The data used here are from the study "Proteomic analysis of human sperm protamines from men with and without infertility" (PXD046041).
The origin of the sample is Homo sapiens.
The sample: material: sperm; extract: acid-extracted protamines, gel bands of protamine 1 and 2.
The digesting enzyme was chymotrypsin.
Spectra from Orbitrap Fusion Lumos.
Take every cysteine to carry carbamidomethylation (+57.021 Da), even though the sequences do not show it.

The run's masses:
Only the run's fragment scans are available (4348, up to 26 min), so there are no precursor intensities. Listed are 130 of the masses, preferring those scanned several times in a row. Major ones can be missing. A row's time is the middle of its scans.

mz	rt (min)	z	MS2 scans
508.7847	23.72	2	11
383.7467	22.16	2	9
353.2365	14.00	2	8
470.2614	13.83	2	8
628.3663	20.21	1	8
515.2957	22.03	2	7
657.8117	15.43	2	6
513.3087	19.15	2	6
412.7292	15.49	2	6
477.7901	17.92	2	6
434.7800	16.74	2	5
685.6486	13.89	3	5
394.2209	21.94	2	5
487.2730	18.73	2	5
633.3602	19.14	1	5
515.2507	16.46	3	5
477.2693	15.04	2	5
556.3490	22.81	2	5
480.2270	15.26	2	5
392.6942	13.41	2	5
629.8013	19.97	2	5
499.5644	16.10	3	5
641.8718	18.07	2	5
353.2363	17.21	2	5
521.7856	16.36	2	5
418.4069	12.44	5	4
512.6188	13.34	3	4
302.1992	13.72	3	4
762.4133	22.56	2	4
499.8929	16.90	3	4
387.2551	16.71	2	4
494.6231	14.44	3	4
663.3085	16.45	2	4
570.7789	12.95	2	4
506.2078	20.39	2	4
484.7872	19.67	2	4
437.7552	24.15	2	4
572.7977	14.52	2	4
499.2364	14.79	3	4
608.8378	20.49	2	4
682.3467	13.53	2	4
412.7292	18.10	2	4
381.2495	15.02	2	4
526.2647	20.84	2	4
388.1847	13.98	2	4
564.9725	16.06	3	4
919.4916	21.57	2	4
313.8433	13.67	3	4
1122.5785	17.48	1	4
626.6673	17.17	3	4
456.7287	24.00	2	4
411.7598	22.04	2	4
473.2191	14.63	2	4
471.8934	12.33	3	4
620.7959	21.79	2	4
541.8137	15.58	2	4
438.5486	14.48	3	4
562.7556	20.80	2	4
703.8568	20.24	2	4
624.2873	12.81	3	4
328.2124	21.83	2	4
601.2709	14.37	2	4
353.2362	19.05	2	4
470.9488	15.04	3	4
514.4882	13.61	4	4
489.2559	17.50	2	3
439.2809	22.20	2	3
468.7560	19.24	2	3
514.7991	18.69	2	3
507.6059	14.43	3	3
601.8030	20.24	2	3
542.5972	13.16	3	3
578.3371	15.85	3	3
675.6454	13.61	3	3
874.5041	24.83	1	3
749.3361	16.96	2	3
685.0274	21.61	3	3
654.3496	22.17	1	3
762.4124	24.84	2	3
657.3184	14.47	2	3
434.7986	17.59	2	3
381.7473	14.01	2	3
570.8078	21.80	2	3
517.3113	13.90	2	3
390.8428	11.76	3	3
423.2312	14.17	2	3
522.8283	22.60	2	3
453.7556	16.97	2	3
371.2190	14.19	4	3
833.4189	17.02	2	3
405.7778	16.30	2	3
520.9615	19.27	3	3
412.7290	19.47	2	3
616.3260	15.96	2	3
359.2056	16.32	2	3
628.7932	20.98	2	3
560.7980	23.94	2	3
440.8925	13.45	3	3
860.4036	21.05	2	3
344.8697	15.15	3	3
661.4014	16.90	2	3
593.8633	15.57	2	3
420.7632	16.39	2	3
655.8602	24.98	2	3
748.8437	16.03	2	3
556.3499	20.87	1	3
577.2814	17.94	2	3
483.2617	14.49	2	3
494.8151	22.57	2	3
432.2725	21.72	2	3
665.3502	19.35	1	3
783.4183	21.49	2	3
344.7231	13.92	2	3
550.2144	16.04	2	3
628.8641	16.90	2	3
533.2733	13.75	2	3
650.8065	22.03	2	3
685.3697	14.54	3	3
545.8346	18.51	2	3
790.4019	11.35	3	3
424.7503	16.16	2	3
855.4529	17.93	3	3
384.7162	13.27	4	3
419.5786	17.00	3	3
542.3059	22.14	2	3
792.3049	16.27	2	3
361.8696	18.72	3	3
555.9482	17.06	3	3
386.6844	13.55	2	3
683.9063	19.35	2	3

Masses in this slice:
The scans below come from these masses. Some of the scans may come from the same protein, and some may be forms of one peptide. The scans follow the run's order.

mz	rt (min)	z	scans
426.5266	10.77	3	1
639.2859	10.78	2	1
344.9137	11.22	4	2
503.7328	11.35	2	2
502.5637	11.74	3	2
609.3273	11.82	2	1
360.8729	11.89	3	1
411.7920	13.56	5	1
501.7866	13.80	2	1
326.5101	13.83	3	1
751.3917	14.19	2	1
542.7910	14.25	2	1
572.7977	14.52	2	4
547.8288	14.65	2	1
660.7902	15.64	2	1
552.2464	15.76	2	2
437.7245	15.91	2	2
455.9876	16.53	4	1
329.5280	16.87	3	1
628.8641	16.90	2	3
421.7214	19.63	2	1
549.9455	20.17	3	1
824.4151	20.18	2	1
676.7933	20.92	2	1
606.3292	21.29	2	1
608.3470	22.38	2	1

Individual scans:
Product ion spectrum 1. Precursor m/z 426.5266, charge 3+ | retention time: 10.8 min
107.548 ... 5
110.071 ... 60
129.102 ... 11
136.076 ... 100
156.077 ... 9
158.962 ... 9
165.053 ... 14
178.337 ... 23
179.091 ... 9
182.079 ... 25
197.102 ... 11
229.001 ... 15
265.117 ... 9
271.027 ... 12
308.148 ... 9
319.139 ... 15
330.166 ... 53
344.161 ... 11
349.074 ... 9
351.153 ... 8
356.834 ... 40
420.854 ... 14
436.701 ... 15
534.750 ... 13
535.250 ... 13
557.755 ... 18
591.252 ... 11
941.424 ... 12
Peaks accounted for:
182.079,y1 +Y
319.139,y2 +H
591.252,y5 +GQS
557.755,y9^2
344.161,b5^2
436.701,b7^2 +GQ
941.424,b8-H2O
265.117,a2
420.854,p-NH3^3
110.071,imm. H
136.076,imm. Y
Candidates:
#1 YERTHGQSHY, probability 99%

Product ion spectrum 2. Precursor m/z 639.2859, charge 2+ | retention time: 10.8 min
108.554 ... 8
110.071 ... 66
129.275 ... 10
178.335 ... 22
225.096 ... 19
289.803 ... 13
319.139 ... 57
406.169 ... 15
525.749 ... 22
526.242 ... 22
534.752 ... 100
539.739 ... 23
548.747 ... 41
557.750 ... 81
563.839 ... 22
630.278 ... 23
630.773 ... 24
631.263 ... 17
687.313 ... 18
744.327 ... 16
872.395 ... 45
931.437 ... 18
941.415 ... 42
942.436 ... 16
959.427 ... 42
Peaks accounted for:
319.139,y2 +HY
406.169,y3 +S
557.750,y9^2
687.313,b5
872.395,b7 +GQ
959.427,b8 +S
548.747,b9^2 +H
941.415,b8-H2O
539.739,b9-H2O^2
931.437,a8
630.278,p-H2O^2
630.773,p-NH3^2
225.096,int SH
110.071,imm. H
Candidates:
#1 YERTHGQSHY, probability 99%

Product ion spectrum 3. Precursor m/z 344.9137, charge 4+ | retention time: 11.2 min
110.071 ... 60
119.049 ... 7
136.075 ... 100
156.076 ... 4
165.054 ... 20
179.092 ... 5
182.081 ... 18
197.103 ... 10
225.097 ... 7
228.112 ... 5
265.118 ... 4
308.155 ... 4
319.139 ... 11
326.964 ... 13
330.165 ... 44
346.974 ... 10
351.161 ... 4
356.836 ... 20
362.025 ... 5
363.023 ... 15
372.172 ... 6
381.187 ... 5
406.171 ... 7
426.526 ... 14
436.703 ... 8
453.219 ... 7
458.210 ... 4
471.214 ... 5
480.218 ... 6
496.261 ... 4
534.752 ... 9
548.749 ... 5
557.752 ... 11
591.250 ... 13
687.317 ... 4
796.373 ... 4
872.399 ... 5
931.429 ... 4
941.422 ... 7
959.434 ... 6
Relative to scan 1, this peptide measures about 99.07 Da heavier. The peaks in common include scan 1's y1, y2, y5 and y9^2.
Peaks accounted for:
182.081,y1 +Y
319.139,y2 +H
406.171,y3 +S
591.250,y5 +GQ
557.752,y9^2
372.172,y9^3
426.526,y10^3 +Y
548.749,y9-H2O^2
197.103,int SH-CO
225.097,int SH
110.071,imm. H
136.075,imm. Y
Candidates:
#1 VYERTHGQSHY, probability 99%

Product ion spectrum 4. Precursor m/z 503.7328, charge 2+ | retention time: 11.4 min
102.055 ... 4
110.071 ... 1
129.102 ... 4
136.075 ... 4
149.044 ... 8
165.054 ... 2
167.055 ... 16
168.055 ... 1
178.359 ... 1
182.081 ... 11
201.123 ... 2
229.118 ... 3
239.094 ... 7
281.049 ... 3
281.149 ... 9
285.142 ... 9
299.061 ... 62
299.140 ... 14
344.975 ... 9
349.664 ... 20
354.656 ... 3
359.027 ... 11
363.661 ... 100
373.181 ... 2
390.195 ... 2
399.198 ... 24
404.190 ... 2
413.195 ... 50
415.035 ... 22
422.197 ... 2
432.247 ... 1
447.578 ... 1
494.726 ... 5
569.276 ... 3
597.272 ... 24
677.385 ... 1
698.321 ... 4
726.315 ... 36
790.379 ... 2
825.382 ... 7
Peaks accounted for:
182.081,y1 +Y
281.149,y2 +V
790.379,y6
373.181,b3 +SER
597.272,b5 +SH
299.140,b5^2
726.315,b6 +E
363.661,b6^2
825.382,b7 +V
413.195,b7^2
354.656,b6-H2O^2
404.190,b7-H2O^2
569.276,a5
698.321,a6
494.726,p-H2O^2
201.123,int EV-CO
229.118,int EV
102.055,imm. E
110.071,imm. H
136.075,imm. Y
Candidates:
#1 SERSHEVY, probability 90%

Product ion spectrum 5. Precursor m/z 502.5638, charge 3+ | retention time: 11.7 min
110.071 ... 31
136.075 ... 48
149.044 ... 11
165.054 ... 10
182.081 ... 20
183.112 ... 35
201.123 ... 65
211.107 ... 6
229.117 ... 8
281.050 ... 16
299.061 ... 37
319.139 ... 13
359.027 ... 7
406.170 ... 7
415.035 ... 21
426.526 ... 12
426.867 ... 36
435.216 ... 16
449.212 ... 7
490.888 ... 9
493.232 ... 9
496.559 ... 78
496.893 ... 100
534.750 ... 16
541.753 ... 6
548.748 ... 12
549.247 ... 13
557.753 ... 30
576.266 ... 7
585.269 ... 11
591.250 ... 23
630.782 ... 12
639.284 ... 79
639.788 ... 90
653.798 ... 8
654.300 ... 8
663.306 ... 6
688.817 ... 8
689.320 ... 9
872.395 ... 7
Against scan 3, this peptide measures about 129.04 Da heavier. Shared peaks include scan 3's y1, y2, y3, y5, y9^2 and y10^3.
Peaks accounted for:
182.081,y1 +Y
319.139,y2 +H
406.170,y3 +S
591.250,y5 +GQ
493.232,y8^2 +RTH
557.753,y9^2 +E
639.284,y10^2 +Y
426.526,y10^3
688.817,y11^2 +V
229.117,b2 +EV
548.748,y9-H2O^2
211.107,b2-H2O
449.212,b7-H2O^2
541.753,b9-H2O^2
585.269,b10-H2O^2
653.798,b11-H2O^2
201.123,a2
496.559,p-H2O^3
110.071,imm. H
136.075,imm. Y
496.893,p-H2O^3 M+1
549.247,y9-H2O^2 M+1
639.788,y10^2 M+1
654.300,b11-H2O^2 M+1
689.320,y11^2 M+1
Candidates:
#1 EVYERTHGQSHY, probability 99%

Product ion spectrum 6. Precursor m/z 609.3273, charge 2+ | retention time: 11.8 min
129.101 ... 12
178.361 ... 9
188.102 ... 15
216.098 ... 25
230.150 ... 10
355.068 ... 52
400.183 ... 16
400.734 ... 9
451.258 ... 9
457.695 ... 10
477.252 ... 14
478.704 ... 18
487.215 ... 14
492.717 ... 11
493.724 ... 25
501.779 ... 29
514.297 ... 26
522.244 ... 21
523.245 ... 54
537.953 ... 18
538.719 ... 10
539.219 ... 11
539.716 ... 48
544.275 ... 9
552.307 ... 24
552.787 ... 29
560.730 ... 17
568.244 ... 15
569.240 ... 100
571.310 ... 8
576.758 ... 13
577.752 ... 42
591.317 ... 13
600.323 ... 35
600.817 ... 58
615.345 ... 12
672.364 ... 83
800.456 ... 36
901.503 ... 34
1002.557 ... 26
Peaks accounted for:
514.297,y4
615.345,y5 +T
672.364,y6 +G
800.456,y7 +K
400.734,y7^2
901.503,y8 +T
451.258,y8^2
1002.557,y9 +T
501.779,y9^2
552.307,y10^2 +T
216.098,b2 +NT
400.183,b4-H2O
188.102,a2
600.323,p-H2O^2
600.817,p-NH3^2
230.150,int TK
Candidates:
#1 NTTTKGTPERL, probability 99%

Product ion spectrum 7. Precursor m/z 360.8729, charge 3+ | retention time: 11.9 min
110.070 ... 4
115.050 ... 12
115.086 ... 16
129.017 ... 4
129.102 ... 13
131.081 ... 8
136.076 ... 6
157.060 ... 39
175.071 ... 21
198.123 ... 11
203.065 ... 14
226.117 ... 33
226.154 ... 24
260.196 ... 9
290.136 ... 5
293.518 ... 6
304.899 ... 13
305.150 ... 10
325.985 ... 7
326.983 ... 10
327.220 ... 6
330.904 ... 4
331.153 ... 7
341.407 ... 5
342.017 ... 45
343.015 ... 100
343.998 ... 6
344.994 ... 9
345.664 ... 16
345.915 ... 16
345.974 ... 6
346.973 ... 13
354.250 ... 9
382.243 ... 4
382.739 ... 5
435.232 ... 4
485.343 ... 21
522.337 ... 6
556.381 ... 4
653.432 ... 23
Peaks accounted for:
260.196,y2 +KL
485.343,y4 +PK
556.381,y5 +A
653.432,y6 +P
327.220,y6^2
293.518,y8^3 +PQ
203.065,b2 +SD
382.739,y7-NH3^2
175.071,a2
Candidates:
#1 SDPQPAPKKL, probability 99%

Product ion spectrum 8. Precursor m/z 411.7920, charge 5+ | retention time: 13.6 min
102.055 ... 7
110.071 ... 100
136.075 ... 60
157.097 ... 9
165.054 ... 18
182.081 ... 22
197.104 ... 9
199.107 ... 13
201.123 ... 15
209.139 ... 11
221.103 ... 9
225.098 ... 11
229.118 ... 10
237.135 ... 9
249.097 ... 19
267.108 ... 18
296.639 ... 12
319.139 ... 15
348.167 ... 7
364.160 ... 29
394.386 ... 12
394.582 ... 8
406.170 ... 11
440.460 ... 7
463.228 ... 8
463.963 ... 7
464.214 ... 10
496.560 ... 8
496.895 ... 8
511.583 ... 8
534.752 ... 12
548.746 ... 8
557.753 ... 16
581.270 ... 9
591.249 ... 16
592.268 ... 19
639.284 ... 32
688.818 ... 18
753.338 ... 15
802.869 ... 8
Against scan 5, this peptide measures about 549.25 Da heavier. Recurring here: that scan's y1, y2, y3, y5, y9^2, y10^2 and y11^2.
Peaks accounted for:
182.081,y1 +Y
319.139,y2 +H
406.170,y3 +S
591.249,y5 +GQ
557.753,y9^2
639.284,y10^2 +Y
688.818,y11^2 +V
753.338,y12^2 +E
802.869,y13^2 +V
581.270,y14^3 +H
394.386,y16^5 +PE
548.746,y9-H2O^2
157.097,a2
197.104,int SH-CO
201.123,int VE-CO
209.139,int HV-CO
225.098,int SH
229.118,int VE
237.135,int HV
249.097,int EH-H2O
267.108,int EH
364.160,int PEH
463.228,int PEHV
592.268,int PEHVE
102.055,imm. E
110.071,imm. H
136.075,imm. Y
Candidates:
#1 SPEHVEVYERTHGQSHY, probability 99%

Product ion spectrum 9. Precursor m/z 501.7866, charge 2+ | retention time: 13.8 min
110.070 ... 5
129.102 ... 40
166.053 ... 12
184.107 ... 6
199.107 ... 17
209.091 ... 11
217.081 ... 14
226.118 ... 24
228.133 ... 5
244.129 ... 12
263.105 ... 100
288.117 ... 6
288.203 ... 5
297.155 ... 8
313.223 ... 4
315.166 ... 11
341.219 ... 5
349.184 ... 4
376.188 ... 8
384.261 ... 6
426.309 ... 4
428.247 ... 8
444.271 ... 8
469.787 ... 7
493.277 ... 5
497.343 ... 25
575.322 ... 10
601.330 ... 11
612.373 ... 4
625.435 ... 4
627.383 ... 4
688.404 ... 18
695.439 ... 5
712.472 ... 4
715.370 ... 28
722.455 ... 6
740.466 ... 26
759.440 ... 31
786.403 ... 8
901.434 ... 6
Peaks accounted for:
166.053,y1 +M[Oxidation]
263.105,y2 +P
376.188,y3 +L
575.322,y5 +KA
688.404,y6 +L
759.440,y7 +A
444.271,y8^2 +K
244.129,b2 +DK
315.166,b3 +A
428.247,b4 +L
627.383,b6 +KA
740.466,b7 +L
199.107,y2-CH4SO
695.439,y7-CH4SO
226.118,b2-H2O
297.155,b3-H2O
722.455,b7-H2O
712.472,a7
469.787,p-CH4SO^2
493.277,p-NH3^2
313.223,int KAL
384.261,int ALKA
426.309,int LKAL
Candidates:
#1 DKALKALPM[Oxidation], probability 99%

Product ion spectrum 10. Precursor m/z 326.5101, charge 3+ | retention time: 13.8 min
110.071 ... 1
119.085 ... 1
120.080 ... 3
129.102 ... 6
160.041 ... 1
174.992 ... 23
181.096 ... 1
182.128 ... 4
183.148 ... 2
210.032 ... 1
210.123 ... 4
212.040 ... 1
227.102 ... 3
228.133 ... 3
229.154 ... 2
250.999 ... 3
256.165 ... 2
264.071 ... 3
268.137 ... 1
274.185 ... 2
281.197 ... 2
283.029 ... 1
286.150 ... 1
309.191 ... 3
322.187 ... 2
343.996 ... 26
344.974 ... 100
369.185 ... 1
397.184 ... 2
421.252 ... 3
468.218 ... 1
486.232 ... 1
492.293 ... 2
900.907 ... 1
Peaks accounted for:
322.187,y2 +RF
421.252,y3 +V
492.293,y4 +A
286.150,b2 +ER
486.232,b4 +EA
268.137,b2-H2O
397.184,b3-H2O
468.218,b4-H2O
120.080,imm. F
Candidates:
#1 EREAAVRF, probability 90%

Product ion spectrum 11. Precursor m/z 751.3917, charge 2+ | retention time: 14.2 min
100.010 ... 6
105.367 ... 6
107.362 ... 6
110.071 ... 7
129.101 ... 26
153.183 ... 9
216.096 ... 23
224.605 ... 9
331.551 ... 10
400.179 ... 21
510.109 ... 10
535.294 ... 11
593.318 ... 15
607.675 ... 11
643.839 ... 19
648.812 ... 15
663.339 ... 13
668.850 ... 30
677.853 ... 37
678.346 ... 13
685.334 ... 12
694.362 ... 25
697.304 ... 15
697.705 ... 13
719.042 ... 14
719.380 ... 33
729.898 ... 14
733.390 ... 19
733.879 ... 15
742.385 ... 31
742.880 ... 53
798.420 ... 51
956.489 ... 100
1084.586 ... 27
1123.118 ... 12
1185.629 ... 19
Compared with scan 6, this peptide measures about 284.13 Da heavier. Shared peaks include that scan's b2. Shifted by that mass, divided by the ion's charge: scan 6's y4 to 798.420 (y6 here), y6 to 956.489 (y8 here), y7 to 1084.586 (y9 here), y8 to 1185.629 (y10 here), y8^2 to 593.318 (y10^2 here).
Peaks accounted for:
798.420,y6
956.489,y8 +GT
1084.586,y9 +K
1185.629,y10 +T
593.318,y10^2
643.839,y11^2 +T
694.362,y12^2 +T
216.096,b2 +NT
668.850,b12^2
400.179,b4-H2O
742.385,p-H2O^2
742.880,p-NH3^2
110.071,imm. H
Candidates:
#1 NTTTKGTPERLHF, probability 99%

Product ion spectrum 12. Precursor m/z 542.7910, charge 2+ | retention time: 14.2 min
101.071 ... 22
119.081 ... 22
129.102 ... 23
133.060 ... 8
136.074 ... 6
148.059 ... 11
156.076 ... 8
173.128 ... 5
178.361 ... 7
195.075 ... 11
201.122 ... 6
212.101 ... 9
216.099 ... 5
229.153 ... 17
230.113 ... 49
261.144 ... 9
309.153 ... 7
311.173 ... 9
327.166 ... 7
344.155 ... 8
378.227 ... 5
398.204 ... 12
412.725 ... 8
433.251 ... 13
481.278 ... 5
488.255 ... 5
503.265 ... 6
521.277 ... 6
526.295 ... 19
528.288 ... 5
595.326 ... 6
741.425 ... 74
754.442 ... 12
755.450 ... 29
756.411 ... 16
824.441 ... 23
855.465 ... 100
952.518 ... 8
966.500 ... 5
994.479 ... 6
Peaks accounted for:
148.059,y1 +E
261.144,y2 +L
741.425,y6
855.465,y7 +N
230.113,b2 +TQ
344.155,b3 +N
824.441,b7
412.725,b7^2
966.500,y8-NH3
212.101,b2-H2O
101.071,imm. Q
Candidates:
#1 TQNPRVQLE, probability 98%

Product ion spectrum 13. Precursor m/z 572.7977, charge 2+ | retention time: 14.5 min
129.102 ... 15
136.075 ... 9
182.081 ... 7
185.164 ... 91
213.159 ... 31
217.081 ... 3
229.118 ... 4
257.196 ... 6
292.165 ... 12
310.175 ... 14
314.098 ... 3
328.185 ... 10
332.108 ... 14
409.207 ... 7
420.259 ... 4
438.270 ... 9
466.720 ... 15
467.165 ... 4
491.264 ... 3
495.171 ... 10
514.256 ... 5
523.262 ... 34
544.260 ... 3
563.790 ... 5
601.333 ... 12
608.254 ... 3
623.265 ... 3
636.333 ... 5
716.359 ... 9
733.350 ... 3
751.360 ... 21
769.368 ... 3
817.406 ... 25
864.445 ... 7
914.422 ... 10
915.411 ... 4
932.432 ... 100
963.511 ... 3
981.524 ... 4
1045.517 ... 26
Peaks accounted for:
182.081,y1 +Y
310.175,y2 +K
438.270,y3 +K
601.333,y4 +Y
716.359,y5 +D
817.406,y6 +T
409.207,y6^2
932.432,y7 +D
466.720,y7^2
1045.517,y8 +L
523.262,y8^2
213.159,b2 +VL
328.185,b3 +D
544.260,b5 +TD
963.511,b8 +YKK
292.165,y2-H2O
420.259,y3-H2O
914.422,y7-H2O
915.411,y7-NH3
514.256,y8-H2O^2
185.164,a2
563.790,p-H2O^2
217.081,int DT
229.118,int LD
257.196,int KK
314.098,int DTD-H2O
332.108,int DTD
495.171,int DTDY
136.075,imm. Y
Candidates:
#1 VLDTDYKKY, probability 99%

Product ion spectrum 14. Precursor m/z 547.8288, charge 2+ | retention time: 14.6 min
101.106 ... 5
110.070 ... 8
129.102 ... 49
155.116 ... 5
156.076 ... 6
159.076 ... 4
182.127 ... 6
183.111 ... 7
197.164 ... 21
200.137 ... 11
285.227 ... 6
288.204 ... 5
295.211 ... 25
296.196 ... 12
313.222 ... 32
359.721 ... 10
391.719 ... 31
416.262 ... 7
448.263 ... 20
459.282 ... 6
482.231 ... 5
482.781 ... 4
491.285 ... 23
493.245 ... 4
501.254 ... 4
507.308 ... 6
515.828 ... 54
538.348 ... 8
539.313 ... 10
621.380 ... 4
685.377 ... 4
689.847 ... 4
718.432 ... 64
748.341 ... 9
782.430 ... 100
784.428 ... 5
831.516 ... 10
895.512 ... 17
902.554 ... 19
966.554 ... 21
Peaks accounted for:
288.204,y2 +RL
538.348,y4 +HI
685.377,y5 +M[Oxidation]
782.430,y6 +P
391.719,y6^2
895.512,y7 +L
448.263,y7^2
966.554,y8 +A
200.137,b2 +KA
313.222,b3 +L
621.380,y5-CH4SO
718.432,y6-CH4SO
359.721,y6-CH4SO^2
831.516,y7-CH4SO
416.262,y7-CH4SO^2
902.554,y8-CH4SO
182.127,b2-H2O
183.111,b2-NH3
295.211,b3-H2O
296.196,b3-NH3
101.106,a1
285.227,a3
515.828,p-CH4SO^2
539.313,p-NH3^2
110.070,imm. H
Candidates:
#1 KALPM[Oxidation]HIRL, probability 99%

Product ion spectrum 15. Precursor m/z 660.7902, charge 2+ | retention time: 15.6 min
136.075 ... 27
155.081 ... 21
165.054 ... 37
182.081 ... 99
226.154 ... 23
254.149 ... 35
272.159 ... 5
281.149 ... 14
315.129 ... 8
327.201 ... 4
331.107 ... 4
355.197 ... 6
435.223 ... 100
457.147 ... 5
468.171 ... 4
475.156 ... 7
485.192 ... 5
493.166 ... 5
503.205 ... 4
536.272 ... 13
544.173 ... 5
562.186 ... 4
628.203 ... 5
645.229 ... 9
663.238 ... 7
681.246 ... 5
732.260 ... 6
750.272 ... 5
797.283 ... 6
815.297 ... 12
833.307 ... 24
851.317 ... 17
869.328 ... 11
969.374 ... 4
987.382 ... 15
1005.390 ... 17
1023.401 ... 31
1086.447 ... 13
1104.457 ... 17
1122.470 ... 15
Peaks accounted for:
182.081,y1 +Y
281.149,y2 +V
493.166,b5
681.246,b7 +ST
869.328,b9 +ST
315.129,b4-H2O
475.156,b5-H2O
562.186,b6-H2O
663.238,b7-H2O
750.272,b8-H2O
851.317,b9-H2O
136.075,imm. Y
Candidates:
#1 GSSTCSTSTPAVY as its M+3 isotope, probability 90%

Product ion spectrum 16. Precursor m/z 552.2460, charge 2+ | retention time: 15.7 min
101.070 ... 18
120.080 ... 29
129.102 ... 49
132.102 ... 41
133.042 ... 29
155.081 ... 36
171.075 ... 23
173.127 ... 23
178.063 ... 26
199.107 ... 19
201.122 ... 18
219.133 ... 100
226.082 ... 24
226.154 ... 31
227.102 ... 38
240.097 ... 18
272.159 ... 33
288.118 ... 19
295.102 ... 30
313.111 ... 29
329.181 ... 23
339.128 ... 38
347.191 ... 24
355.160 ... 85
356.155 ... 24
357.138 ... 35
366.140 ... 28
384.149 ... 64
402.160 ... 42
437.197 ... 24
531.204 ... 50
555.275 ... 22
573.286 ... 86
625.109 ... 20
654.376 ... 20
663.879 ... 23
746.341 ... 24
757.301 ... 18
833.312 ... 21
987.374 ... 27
Peaks accounted for:
132.102,y1 +L
219.133,y2 +S
347.191,y3 +Q
573.286,y5 +PE
402.160,b4
531.204,b5 +E
757.301,b7 +PE
201.122,y2-H2O
329.181,y3-H2O
555.275,y5-H2O
226.082,b2-H2O
313.111,b3-H2O
384.149,b4-H2O
199.107,int EP-CO
227.102,int EP
288.118,int SAE
355.160,int PEQ
101.070,imm. Q
Candidates:
#1 ENSAEPEQSL, probability 99%

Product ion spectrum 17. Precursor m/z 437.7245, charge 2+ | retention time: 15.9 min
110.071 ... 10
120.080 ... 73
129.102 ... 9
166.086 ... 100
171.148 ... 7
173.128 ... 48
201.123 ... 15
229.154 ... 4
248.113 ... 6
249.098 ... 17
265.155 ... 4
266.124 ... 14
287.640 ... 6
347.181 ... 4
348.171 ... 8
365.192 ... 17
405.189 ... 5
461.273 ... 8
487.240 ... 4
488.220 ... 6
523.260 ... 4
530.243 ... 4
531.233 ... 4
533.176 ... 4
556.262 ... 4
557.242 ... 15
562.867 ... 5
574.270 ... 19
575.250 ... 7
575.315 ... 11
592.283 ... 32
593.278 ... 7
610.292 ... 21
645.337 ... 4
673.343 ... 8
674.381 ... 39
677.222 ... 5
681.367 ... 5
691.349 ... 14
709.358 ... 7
Peaks accounted for:
166.086,y1 +F
265.155,y2 +V
266.124,b2 +QH
365.192,b3 +V
523.260,b5 +GT
610.292,b6 +S
709.358,b7 +V
248.113,b2-H2O
249.098,b2-NH3
347.181,b3-H2O
405.189,b4-NH3
592.283,b6-H2O
691.349,b7-H2O
681.367,a7
110.071,imm. H
120.080,imm. F
Candidates:
#1 QHVGTSVF, probability 99%

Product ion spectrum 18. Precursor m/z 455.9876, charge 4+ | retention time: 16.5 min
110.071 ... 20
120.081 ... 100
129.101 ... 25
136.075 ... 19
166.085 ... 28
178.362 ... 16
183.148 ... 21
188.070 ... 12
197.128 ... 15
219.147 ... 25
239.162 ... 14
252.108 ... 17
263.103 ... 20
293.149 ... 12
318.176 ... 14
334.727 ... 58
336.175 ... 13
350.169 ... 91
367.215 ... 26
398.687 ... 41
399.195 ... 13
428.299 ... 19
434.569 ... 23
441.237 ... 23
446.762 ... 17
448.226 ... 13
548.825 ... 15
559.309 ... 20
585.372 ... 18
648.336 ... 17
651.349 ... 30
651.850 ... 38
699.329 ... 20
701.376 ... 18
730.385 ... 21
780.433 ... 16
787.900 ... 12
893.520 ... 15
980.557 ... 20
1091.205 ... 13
Peaks accounted for:
166.085,y1 +F
780.433,y7
893.520,y8 +I
980.557,y9 +S
559.309,y10^2 +H
651.349,y12^2 +PS
434.569,y12^3
730.385,y14^2 +SA
787.900,y15^2 +D
219.147,a2
110.071,imm. H
120.081,imm. F
651.850,y12^2 M+1
Candidates:
#1 VFDSAPSHSISARTKAF, probability 99%

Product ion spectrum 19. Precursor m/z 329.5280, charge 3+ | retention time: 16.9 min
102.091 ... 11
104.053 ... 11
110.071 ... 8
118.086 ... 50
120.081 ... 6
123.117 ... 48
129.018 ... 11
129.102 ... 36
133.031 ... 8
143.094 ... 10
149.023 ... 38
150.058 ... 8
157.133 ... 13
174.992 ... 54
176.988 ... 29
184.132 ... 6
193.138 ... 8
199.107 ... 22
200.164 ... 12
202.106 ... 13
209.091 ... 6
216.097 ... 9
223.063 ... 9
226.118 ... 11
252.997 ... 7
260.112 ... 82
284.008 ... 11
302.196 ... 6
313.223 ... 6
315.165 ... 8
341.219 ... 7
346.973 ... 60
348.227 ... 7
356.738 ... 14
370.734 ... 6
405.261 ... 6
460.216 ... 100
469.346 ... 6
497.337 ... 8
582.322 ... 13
Peaks accounted for:
150.058,y1 +M
315.165,b3 +DKA
370.734,b7^2
226.118,b2-H2O
104.053,imm. M
Candidates:
#1 DKALKALPM, probability 25%

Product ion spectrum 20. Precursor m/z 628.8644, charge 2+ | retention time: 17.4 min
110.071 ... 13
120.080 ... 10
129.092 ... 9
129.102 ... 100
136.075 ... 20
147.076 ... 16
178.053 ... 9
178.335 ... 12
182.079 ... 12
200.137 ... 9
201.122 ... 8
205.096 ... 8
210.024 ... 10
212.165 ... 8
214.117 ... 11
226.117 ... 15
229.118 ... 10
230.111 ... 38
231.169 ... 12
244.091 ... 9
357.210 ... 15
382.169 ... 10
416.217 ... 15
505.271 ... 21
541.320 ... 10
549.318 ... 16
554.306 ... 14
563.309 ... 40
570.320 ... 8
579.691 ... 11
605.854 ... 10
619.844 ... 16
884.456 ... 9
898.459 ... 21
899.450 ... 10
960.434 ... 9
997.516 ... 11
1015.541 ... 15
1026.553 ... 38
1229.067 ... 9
Peaks accounted for:
231.169,y2 +VL
1015.541,y9
357.210,b3 +KID
898.459,b8
1026.553,b9 +K
563.309,b10^2 +V
997.516,y9-H2O
505.271,b9-NH3^2
554.306,b10-H2O^2
Candidates:
#1 KIDALNENKVL, probability 99%

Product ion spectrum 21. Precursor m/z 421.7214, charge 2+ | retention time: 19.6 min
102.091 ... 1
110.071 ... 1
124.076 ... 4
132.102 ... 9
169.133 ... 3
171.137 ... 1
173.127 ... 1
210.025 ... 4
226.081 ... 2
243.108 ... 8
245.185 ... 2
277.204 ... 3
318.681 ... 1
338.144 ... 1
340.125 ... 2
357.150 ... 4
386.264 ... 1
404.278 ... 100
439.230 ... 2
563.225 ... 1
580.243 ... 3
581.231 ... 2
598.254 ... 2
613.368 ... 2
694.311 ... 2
Peaks accounted for:
132.102,y1 +L
245.185,y2 +L
243.108,b2 +NQ
357.150,b3 +N
598.254,b6 +PGS
226.081,b2-NH3
340.125,b3-NH3
580.243,b6-H2O
581.231,b6-NH3
694.311,b7-NH3
Candidates:
#1 NQNPGSLL, probability 99%

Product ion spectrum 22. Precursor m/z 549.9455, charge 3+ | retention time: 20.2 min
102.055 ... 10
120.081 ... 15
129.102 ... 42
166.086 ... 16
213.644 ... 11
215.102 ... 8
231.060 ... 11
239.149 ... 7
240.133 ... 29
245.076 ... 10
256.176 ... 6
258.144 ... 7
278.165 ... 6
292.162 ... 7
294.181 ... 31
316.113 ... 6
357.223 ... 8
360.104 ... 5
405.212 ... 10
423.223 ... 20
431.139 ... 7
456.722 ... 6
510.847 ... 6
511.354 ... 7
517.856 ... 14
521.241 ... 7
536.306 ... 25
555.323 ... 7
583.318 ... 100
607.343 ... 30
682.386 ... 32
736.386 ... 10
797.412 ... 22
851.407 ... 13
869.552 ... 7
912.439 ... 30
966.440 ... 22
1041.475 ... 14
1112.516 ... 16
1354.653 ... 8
Peaks accounted for:
166.086,y1 +F
294.181,y2 +K
423.223,y3 +E
536.306,y4 +L
607.343,y5 +A
736.386,y6 +E
851.407,y7 +D
966.440,y8 +D
256.176,b2 +VR
357.223,b3 +T
583.318,b5 +PE
292.162,b5^2
682.386,b6 +V
797.412,b7 +D
912.439,b8 +D
456.722,b8^2
1041.475,b9 +E
521.241,b9^2
1112.516,b10 +A
1354.653,b12 +LE
405.212,y3-H2O
239.149,b2-NH3
120.081,b2-NH3^2
555.323,a5
215.102,int VD
231.060,int DD
240.133,int EK-H2O
245.076,int DE
258.144,int EK
316.113,int DEA
360.104,int DDE
431.139,int DDEA
102.055,imm. E
Candidates:
#1 VRTPEVDDEALEKF, probability 99%

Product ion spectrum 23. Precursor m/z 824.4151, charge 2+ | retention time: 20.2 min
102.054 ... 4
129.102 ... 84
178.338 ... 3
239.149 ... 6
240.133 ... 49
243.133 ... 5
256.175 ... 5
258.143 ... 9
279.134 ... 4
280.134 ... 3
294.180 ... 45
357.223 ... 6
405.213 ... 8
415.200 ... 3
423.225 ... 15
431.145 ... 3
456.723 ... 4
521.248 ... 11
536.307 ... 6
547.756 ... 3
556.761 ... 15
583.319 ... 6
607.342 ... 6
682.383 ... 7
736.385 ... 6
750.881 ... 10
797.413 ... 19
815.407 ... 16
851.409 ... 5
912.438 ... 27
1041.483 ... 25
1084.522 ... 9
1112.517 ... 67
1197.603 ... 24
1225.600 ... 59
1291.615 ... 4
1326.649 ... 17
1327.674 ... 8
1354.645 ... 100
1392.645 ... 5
The same neutral mass as scan 22, in a different charge state and at about the same time. The peaks in common include scan 22's b10, b12, y2, y3, y4, y5, y6 and y7.
Peaks accounted for:
294.180,y2 +KF
423.225,y3 +E
536.307,y4 +L
607.342,y5 +A
736.385,y6 +E
851.409,y7 +D
1291.615,y11
1392.645,y12 +T
256.175,b2 +VR
357.223,b3 +T
583.319,b5 +PE
682.383,b6 +V
797.413,b7 +D
912.438,b8 +D
456.723,b8^2
1041.483,b9 +E
521.248,b9^2
1112.517,b10 +A
556.761,b10^2
1225.600,b11 +L
1354.645,b12 +E
405.213,y3-H2O
239.149,b2-NH3
547.756,b10-H2O^2
1084.522,a10
1197.603,a11
1326.649,a12
815.407,p-H2O^2
240.133,int EK-H2O
243.133,int LE
258.143,int EK
102.054,imm. E
Candidates:
#1 VRTPEVDDEALEKF, probability 99%

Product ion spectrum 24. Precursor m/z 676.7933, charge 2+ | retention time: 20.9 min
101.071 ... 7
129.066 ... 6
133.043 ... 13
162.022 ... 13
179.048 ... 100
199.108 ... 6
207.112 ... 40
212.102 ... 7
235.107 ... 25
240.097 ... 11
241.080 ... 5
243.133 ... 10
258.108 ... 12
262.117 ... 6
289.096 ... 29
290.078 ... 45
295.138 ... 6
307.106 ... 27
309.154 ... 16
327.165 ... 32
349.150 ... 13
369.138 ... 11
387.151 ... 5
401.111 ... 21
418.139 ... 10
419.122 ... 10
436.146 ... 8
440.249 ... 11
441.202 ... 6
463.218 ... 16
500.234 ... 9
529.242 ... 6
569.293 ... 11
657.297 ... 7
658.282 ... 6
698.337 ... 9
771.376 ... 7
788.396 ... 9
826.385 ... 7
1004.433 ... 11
Peaks accounted for:
179.048,y1 +C
307.106,y2 +Q
436.146,y3 +E
1004.433,y8
235.107,b2 +SF
349.150,b3 +N
788.396,b7
289.096,y2-H2O
290.078,y2-NH3
418.139,y3-H2O
419.122,y3-NH3
529.242,b5-H2O
657.297,b6-H2O
658.282,b6-NH3
207.112,a2
199.108,int PT
212.102,int NP
240.097,int EQ-H2O
243.133,int LE
258.108,int EQ
262.117,int FN
309.154,int PTQ-H2O
327.165,int PTQ
369.138,int EEQ-H2O
387.151,int EEQ
440.249,int PTQL
500.234,int QLEE
569.293,int PTQLE
698.337,int PTQLEE
101.071,imm. Q
133.043,imm. C(cam)
Candidates:
#1 SFNPTQLEEQC, probability 99%

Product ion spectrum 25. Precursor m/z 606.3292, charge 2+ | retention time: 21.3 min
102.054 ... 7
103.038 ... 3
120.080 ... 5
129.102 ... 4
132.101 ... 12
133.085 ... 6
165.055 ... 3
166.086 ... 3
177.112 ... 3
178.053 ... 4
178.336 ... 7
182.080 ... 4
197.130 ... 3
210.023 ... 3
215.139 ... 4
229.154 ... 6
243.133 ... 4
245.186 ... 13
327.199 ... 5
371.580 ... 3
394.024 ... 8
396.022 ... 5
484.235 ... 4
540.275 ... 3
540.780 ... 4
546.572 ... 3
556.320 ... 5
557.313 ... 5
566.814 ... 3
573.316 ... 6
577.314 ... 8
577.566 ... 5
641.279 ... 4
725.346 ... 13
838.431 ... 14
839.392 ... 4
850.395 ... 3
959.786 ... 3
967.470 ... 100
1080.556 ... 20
Peaks accounted for:
132.101,y1 +L
245.186,y2 +I
327.199,b3 +KPT
725.346,b7
838.431,b8 +L
967.470,b9 +E
484.235,b9^2
1080.556,b10 +I
540.780,b10^2
215.139,int LE-CO
243.133,int LE
641.279,int PEGDLE
102.054,imm. E
Candidates:
#1 KPTPEGDLEIL, probability 99%

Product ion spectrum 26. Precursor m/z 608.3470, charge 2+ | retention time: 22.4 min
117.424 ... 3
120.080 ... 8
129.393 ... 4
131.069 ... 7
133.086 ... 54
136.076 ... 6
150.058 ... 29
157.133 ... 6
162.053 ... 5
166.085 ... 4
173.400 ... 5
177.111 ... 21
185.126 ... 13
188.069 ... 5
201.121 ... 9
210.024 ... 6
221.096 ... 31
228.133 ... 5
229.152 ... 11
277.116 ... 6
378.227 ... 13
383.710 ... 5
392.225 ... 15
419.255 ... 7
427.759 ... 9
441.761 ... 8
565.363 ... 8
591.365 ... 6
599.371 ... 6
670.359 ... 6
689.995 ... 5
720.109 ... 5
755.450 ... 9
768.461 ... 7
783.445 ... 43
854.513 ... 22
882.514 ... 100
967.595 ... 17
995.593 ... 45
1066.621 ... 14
Peaks accounted for:
150.058,y1 +M
221.096,y2 +A
670.359,b6
783.445,b7 +L
392.225,b7^2
882.514,b8 +V
441.761,b8^2
995.593,b9 +I
1066.621,b10 +A
383.710,b7-NH3^2
755.450,a7
854.513,a8
157.133,int IA-CO
185.126,int IA
228.133,int NL
Candidates:
#1 ANRLTNLVIAM, probability 99%

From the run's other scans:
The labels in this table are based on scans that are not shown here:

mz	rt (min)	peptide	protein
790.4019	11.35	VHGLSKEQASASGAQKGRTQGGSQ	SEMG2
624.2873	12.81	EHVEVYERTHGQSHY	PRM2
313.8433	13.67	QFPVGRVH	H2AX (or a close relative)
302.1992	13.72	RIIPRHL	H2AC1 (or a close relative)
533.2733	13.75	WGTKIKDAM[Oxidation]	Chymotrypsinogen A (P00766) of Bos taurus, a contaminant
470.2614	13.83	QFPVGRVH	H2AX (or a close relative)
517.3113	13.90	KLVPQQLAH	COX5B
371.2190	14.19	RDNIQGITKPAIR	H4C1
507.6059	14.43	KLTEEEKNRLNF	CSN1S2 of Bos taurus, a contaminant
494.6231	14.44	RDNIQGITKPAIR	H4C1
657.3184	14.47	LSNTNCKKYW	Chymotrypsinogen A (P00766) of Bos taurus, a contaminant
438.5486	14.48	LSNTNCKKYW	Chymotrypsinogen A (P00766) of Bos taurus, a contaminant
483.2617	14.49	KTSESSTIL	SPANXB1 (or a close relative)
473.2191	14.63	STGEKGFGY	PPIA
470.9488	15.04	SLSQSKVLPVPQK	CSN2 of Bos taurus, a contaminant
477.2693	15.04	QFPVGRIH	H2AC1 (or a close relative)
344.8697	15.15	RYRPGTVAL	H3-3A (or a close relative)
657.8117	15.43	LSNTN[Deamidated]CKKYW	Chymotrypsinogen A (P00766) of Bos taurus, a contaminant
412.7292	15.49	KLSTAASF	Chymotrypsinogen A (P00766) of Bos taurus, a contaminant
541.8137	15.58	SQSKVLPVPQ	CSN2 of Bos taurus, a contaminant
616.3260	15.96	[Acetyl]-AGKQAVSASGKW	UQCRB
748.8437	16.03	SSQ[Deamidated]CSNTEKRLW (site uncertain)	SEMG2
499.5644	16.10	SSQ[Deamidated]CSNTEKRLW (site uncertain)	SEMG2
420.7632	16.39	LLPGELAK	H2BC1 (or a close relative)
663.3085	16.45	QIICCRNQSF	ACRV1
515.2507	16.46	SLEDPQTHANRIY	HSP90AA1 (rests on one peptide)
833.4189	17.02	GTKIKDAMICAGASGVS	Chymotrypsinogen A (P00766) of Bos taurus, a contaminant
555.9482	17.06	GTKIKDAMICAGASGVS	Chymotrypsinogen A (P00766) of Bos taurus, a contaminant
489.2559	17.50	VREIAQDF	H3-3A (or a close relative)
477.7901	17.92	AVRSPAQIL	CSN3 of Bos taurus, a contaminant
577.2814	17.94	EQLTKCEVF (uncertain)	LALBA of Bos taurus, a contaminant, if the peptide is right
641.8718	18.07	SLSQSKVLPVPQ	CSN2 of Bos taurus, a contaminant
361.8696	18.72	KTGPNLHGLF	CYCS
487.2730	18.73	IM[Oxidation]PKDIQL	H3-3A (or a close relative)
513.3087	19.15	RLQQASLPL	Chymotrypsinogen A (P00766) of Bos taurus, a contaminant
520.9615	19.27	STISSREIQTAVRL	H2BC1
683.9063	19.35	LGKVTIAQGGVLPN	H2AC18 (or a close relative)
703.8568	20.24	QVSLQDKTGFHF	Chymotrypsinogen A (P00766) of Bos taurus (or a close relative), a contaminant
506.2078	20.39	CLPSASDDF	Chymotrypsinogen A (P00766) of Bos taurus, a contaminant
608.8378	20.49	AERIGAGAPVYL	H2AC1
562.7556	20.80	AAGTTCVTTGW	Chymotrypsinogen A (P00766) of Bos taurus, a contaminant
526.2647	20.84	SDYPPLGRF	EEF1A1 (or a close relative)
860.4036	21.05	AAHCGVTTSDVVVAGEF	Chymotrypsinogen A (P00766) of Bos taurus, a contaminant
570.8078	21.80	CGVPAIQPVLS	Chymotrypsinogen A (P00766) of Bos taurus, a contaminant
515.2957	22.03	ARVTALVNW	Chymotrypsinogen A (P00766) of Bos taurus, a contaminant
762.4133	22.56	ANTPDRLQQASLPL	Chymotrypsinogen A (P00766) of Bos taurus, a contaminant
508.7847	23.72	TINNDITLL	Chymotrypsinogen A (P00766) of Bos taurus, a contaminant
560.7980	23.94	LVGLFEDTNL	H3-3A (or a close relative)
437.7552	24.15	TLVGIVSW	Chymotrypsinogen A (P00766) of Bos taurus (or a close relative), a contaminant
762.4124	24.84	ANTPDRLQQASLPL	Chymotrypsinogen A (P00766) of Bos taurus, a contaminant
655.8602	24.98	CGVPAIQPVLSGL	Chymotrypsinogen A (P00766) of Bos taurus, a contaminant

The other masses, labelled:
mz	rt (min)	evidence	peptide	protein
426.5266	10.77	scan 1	YERTHGQSHY	PRM2
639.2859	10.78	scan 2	YERTHGQSHY	PRM2
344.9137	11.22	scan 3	VYERTHGQSHY	PRM2
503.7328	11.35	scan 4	SERSHEVY	PRM2
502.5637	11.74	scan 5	EVYERTHGQSHY	PRM2
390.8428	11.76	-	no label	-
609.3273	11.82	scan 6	NTTTKGTPERL	AKAP3
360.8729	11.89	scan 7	SDPQPAPKKL	SPANXC (or a close relative)
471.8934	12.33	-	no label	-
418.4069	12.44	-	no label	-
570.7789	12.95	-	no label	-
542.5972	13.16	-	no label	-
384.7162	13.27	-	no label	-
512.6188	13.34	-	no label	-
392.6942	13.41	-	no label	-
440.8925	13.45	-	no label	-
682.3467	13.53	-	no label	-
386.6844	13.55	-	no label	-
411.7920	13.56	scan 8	SPEHVEVYERTHGQSHY	PRM2
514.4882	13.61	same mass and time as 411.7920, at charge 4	SPEHVEVYERTHGQSHY	PRM2
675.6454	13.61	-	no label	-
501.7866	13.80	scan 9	DKALKALPM[Oxidation]	LGB of Bos taurus, a contaminant
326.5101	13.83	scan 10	EREAAVRF	SDF2L1
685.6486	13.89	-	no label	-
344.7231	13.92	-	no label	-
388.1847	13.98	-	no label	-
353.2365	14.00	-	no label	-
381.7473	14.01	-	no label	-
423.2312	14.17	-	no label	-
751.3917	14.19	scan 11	NTTTKGTPERLHF	AKAP3
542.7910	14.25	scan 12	TQNPRVQLE	ROPN1
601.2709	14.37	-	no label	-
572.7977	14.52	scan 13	VLDTDYKKY	LGB of Bos taurus, a contaminant
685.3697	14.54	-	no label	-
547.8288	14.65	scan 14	KALPM[Oxidation]HIRL	LGB of Bos taurus, a contaminant
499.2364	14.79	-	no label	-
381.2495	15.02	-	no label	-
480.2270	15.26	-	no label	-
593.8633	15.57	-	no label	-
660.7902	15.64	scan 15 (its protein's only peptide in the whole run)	GSSTCSTSTPAVY as its M+3 isotope	Chymotrypsinogen B (P00767) of Bos taurus, a contaminant (rests on one peptide)
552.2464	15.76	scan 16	ENSAEPEQSL	LGB of Bos taurus, a contaminant
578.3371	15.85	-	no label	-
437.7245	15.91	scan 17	QHVGTSVF	SDF2L1
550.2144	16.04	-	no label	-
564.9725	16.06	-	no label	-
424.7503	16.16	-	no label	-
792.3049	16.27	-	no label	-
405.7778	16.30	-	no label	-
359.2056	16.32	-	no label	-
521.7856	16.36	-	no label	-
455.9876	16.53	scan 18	VFDSAPSHSISARTKAF	CIMAP1A
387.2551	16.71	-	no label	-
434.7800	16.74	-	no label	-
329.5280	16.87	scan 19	DKALKALPM (only a guess)	LGB of Bos taurus, a contaminant, if the peptide is right
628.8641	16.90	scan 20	KIDALNENKVL	LGB of Bos taurus, a contaminant
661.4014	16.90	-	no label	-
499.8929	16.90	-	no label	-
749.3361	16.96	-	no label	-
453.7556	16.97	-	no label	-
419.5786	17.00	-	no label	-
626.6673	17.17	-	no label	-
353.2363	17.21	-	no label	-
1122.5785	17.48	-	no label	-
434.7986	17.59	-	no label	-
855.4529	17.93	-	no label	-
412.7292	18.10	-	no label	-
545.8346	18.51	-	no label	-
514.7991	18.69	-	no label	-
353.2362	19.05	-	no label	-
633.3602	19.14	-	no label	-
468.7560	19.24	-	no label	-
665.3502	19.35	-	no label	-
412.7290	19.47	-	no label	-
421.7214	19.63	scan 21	NQNPGSLL	ACRBP
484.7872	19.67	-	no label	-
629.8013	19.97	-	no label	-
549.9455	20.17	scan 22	VRTPEVDDEALEKF	LGB of Bos taurus, a contaminant
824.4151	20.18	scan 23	VRTPEVDDEALEKF	LGB of Bos taurus, a contaminant
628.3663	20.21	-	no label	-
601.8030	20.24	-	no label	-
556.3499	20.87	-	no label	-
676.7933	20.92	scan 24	SFNPTQLEEQC	LGB of Bos taurus, a contaminant
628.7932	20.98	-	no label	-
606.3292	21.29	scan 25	KPTPEGDLEIL	LGB of Bos taurus, a contaminant
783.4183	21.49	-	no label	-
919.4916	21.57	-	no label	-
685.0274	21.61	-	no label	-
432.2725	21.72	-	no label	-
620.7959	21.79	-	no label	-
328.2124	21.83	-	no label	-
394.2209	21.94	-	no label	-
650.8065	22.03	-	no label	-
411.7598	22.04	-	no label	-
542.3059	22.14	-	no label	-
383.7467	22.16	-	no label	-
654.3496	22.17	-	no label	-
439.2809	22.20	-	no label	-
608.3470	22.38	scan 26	ANRLTNLVIAM	AKAP3
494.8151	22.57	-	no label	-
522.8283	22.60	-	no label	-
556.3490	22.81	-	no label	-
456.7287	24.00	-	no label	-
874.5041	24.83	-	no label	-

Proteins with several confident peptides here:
- Scans 1, 2, 3, 4, 5 and 8: 5 peptides of Protamine-2 (PRM2, P04554). These scans cover residues 10-17 and 37-53 of its 102 residues.
- Scans 6, 11 and 26: 3 peptides of A-kinase anchor protein 3 (AKAP3, O75969). These scans cover residues 87-99 and 128-138 of its 853 residues.
- Scans 9, 13, 14, 16, 20, 22, 23, 24 and 25: 8 peptides of Beta-lactoglobulin (LGB, P02754, Bos taurus), a common contaminant. These scans cover residues 63-73, 99-118, 124-133 and 139-176 of its 178 residues. Scan 19 may belong here too.
- Scans 10 and 17: 2 peptides of Stromal cell-derived factor 2-like protein 1 (SDF2L1, Q9HCN8). These scans cover residues 155-170 of its 221 residues.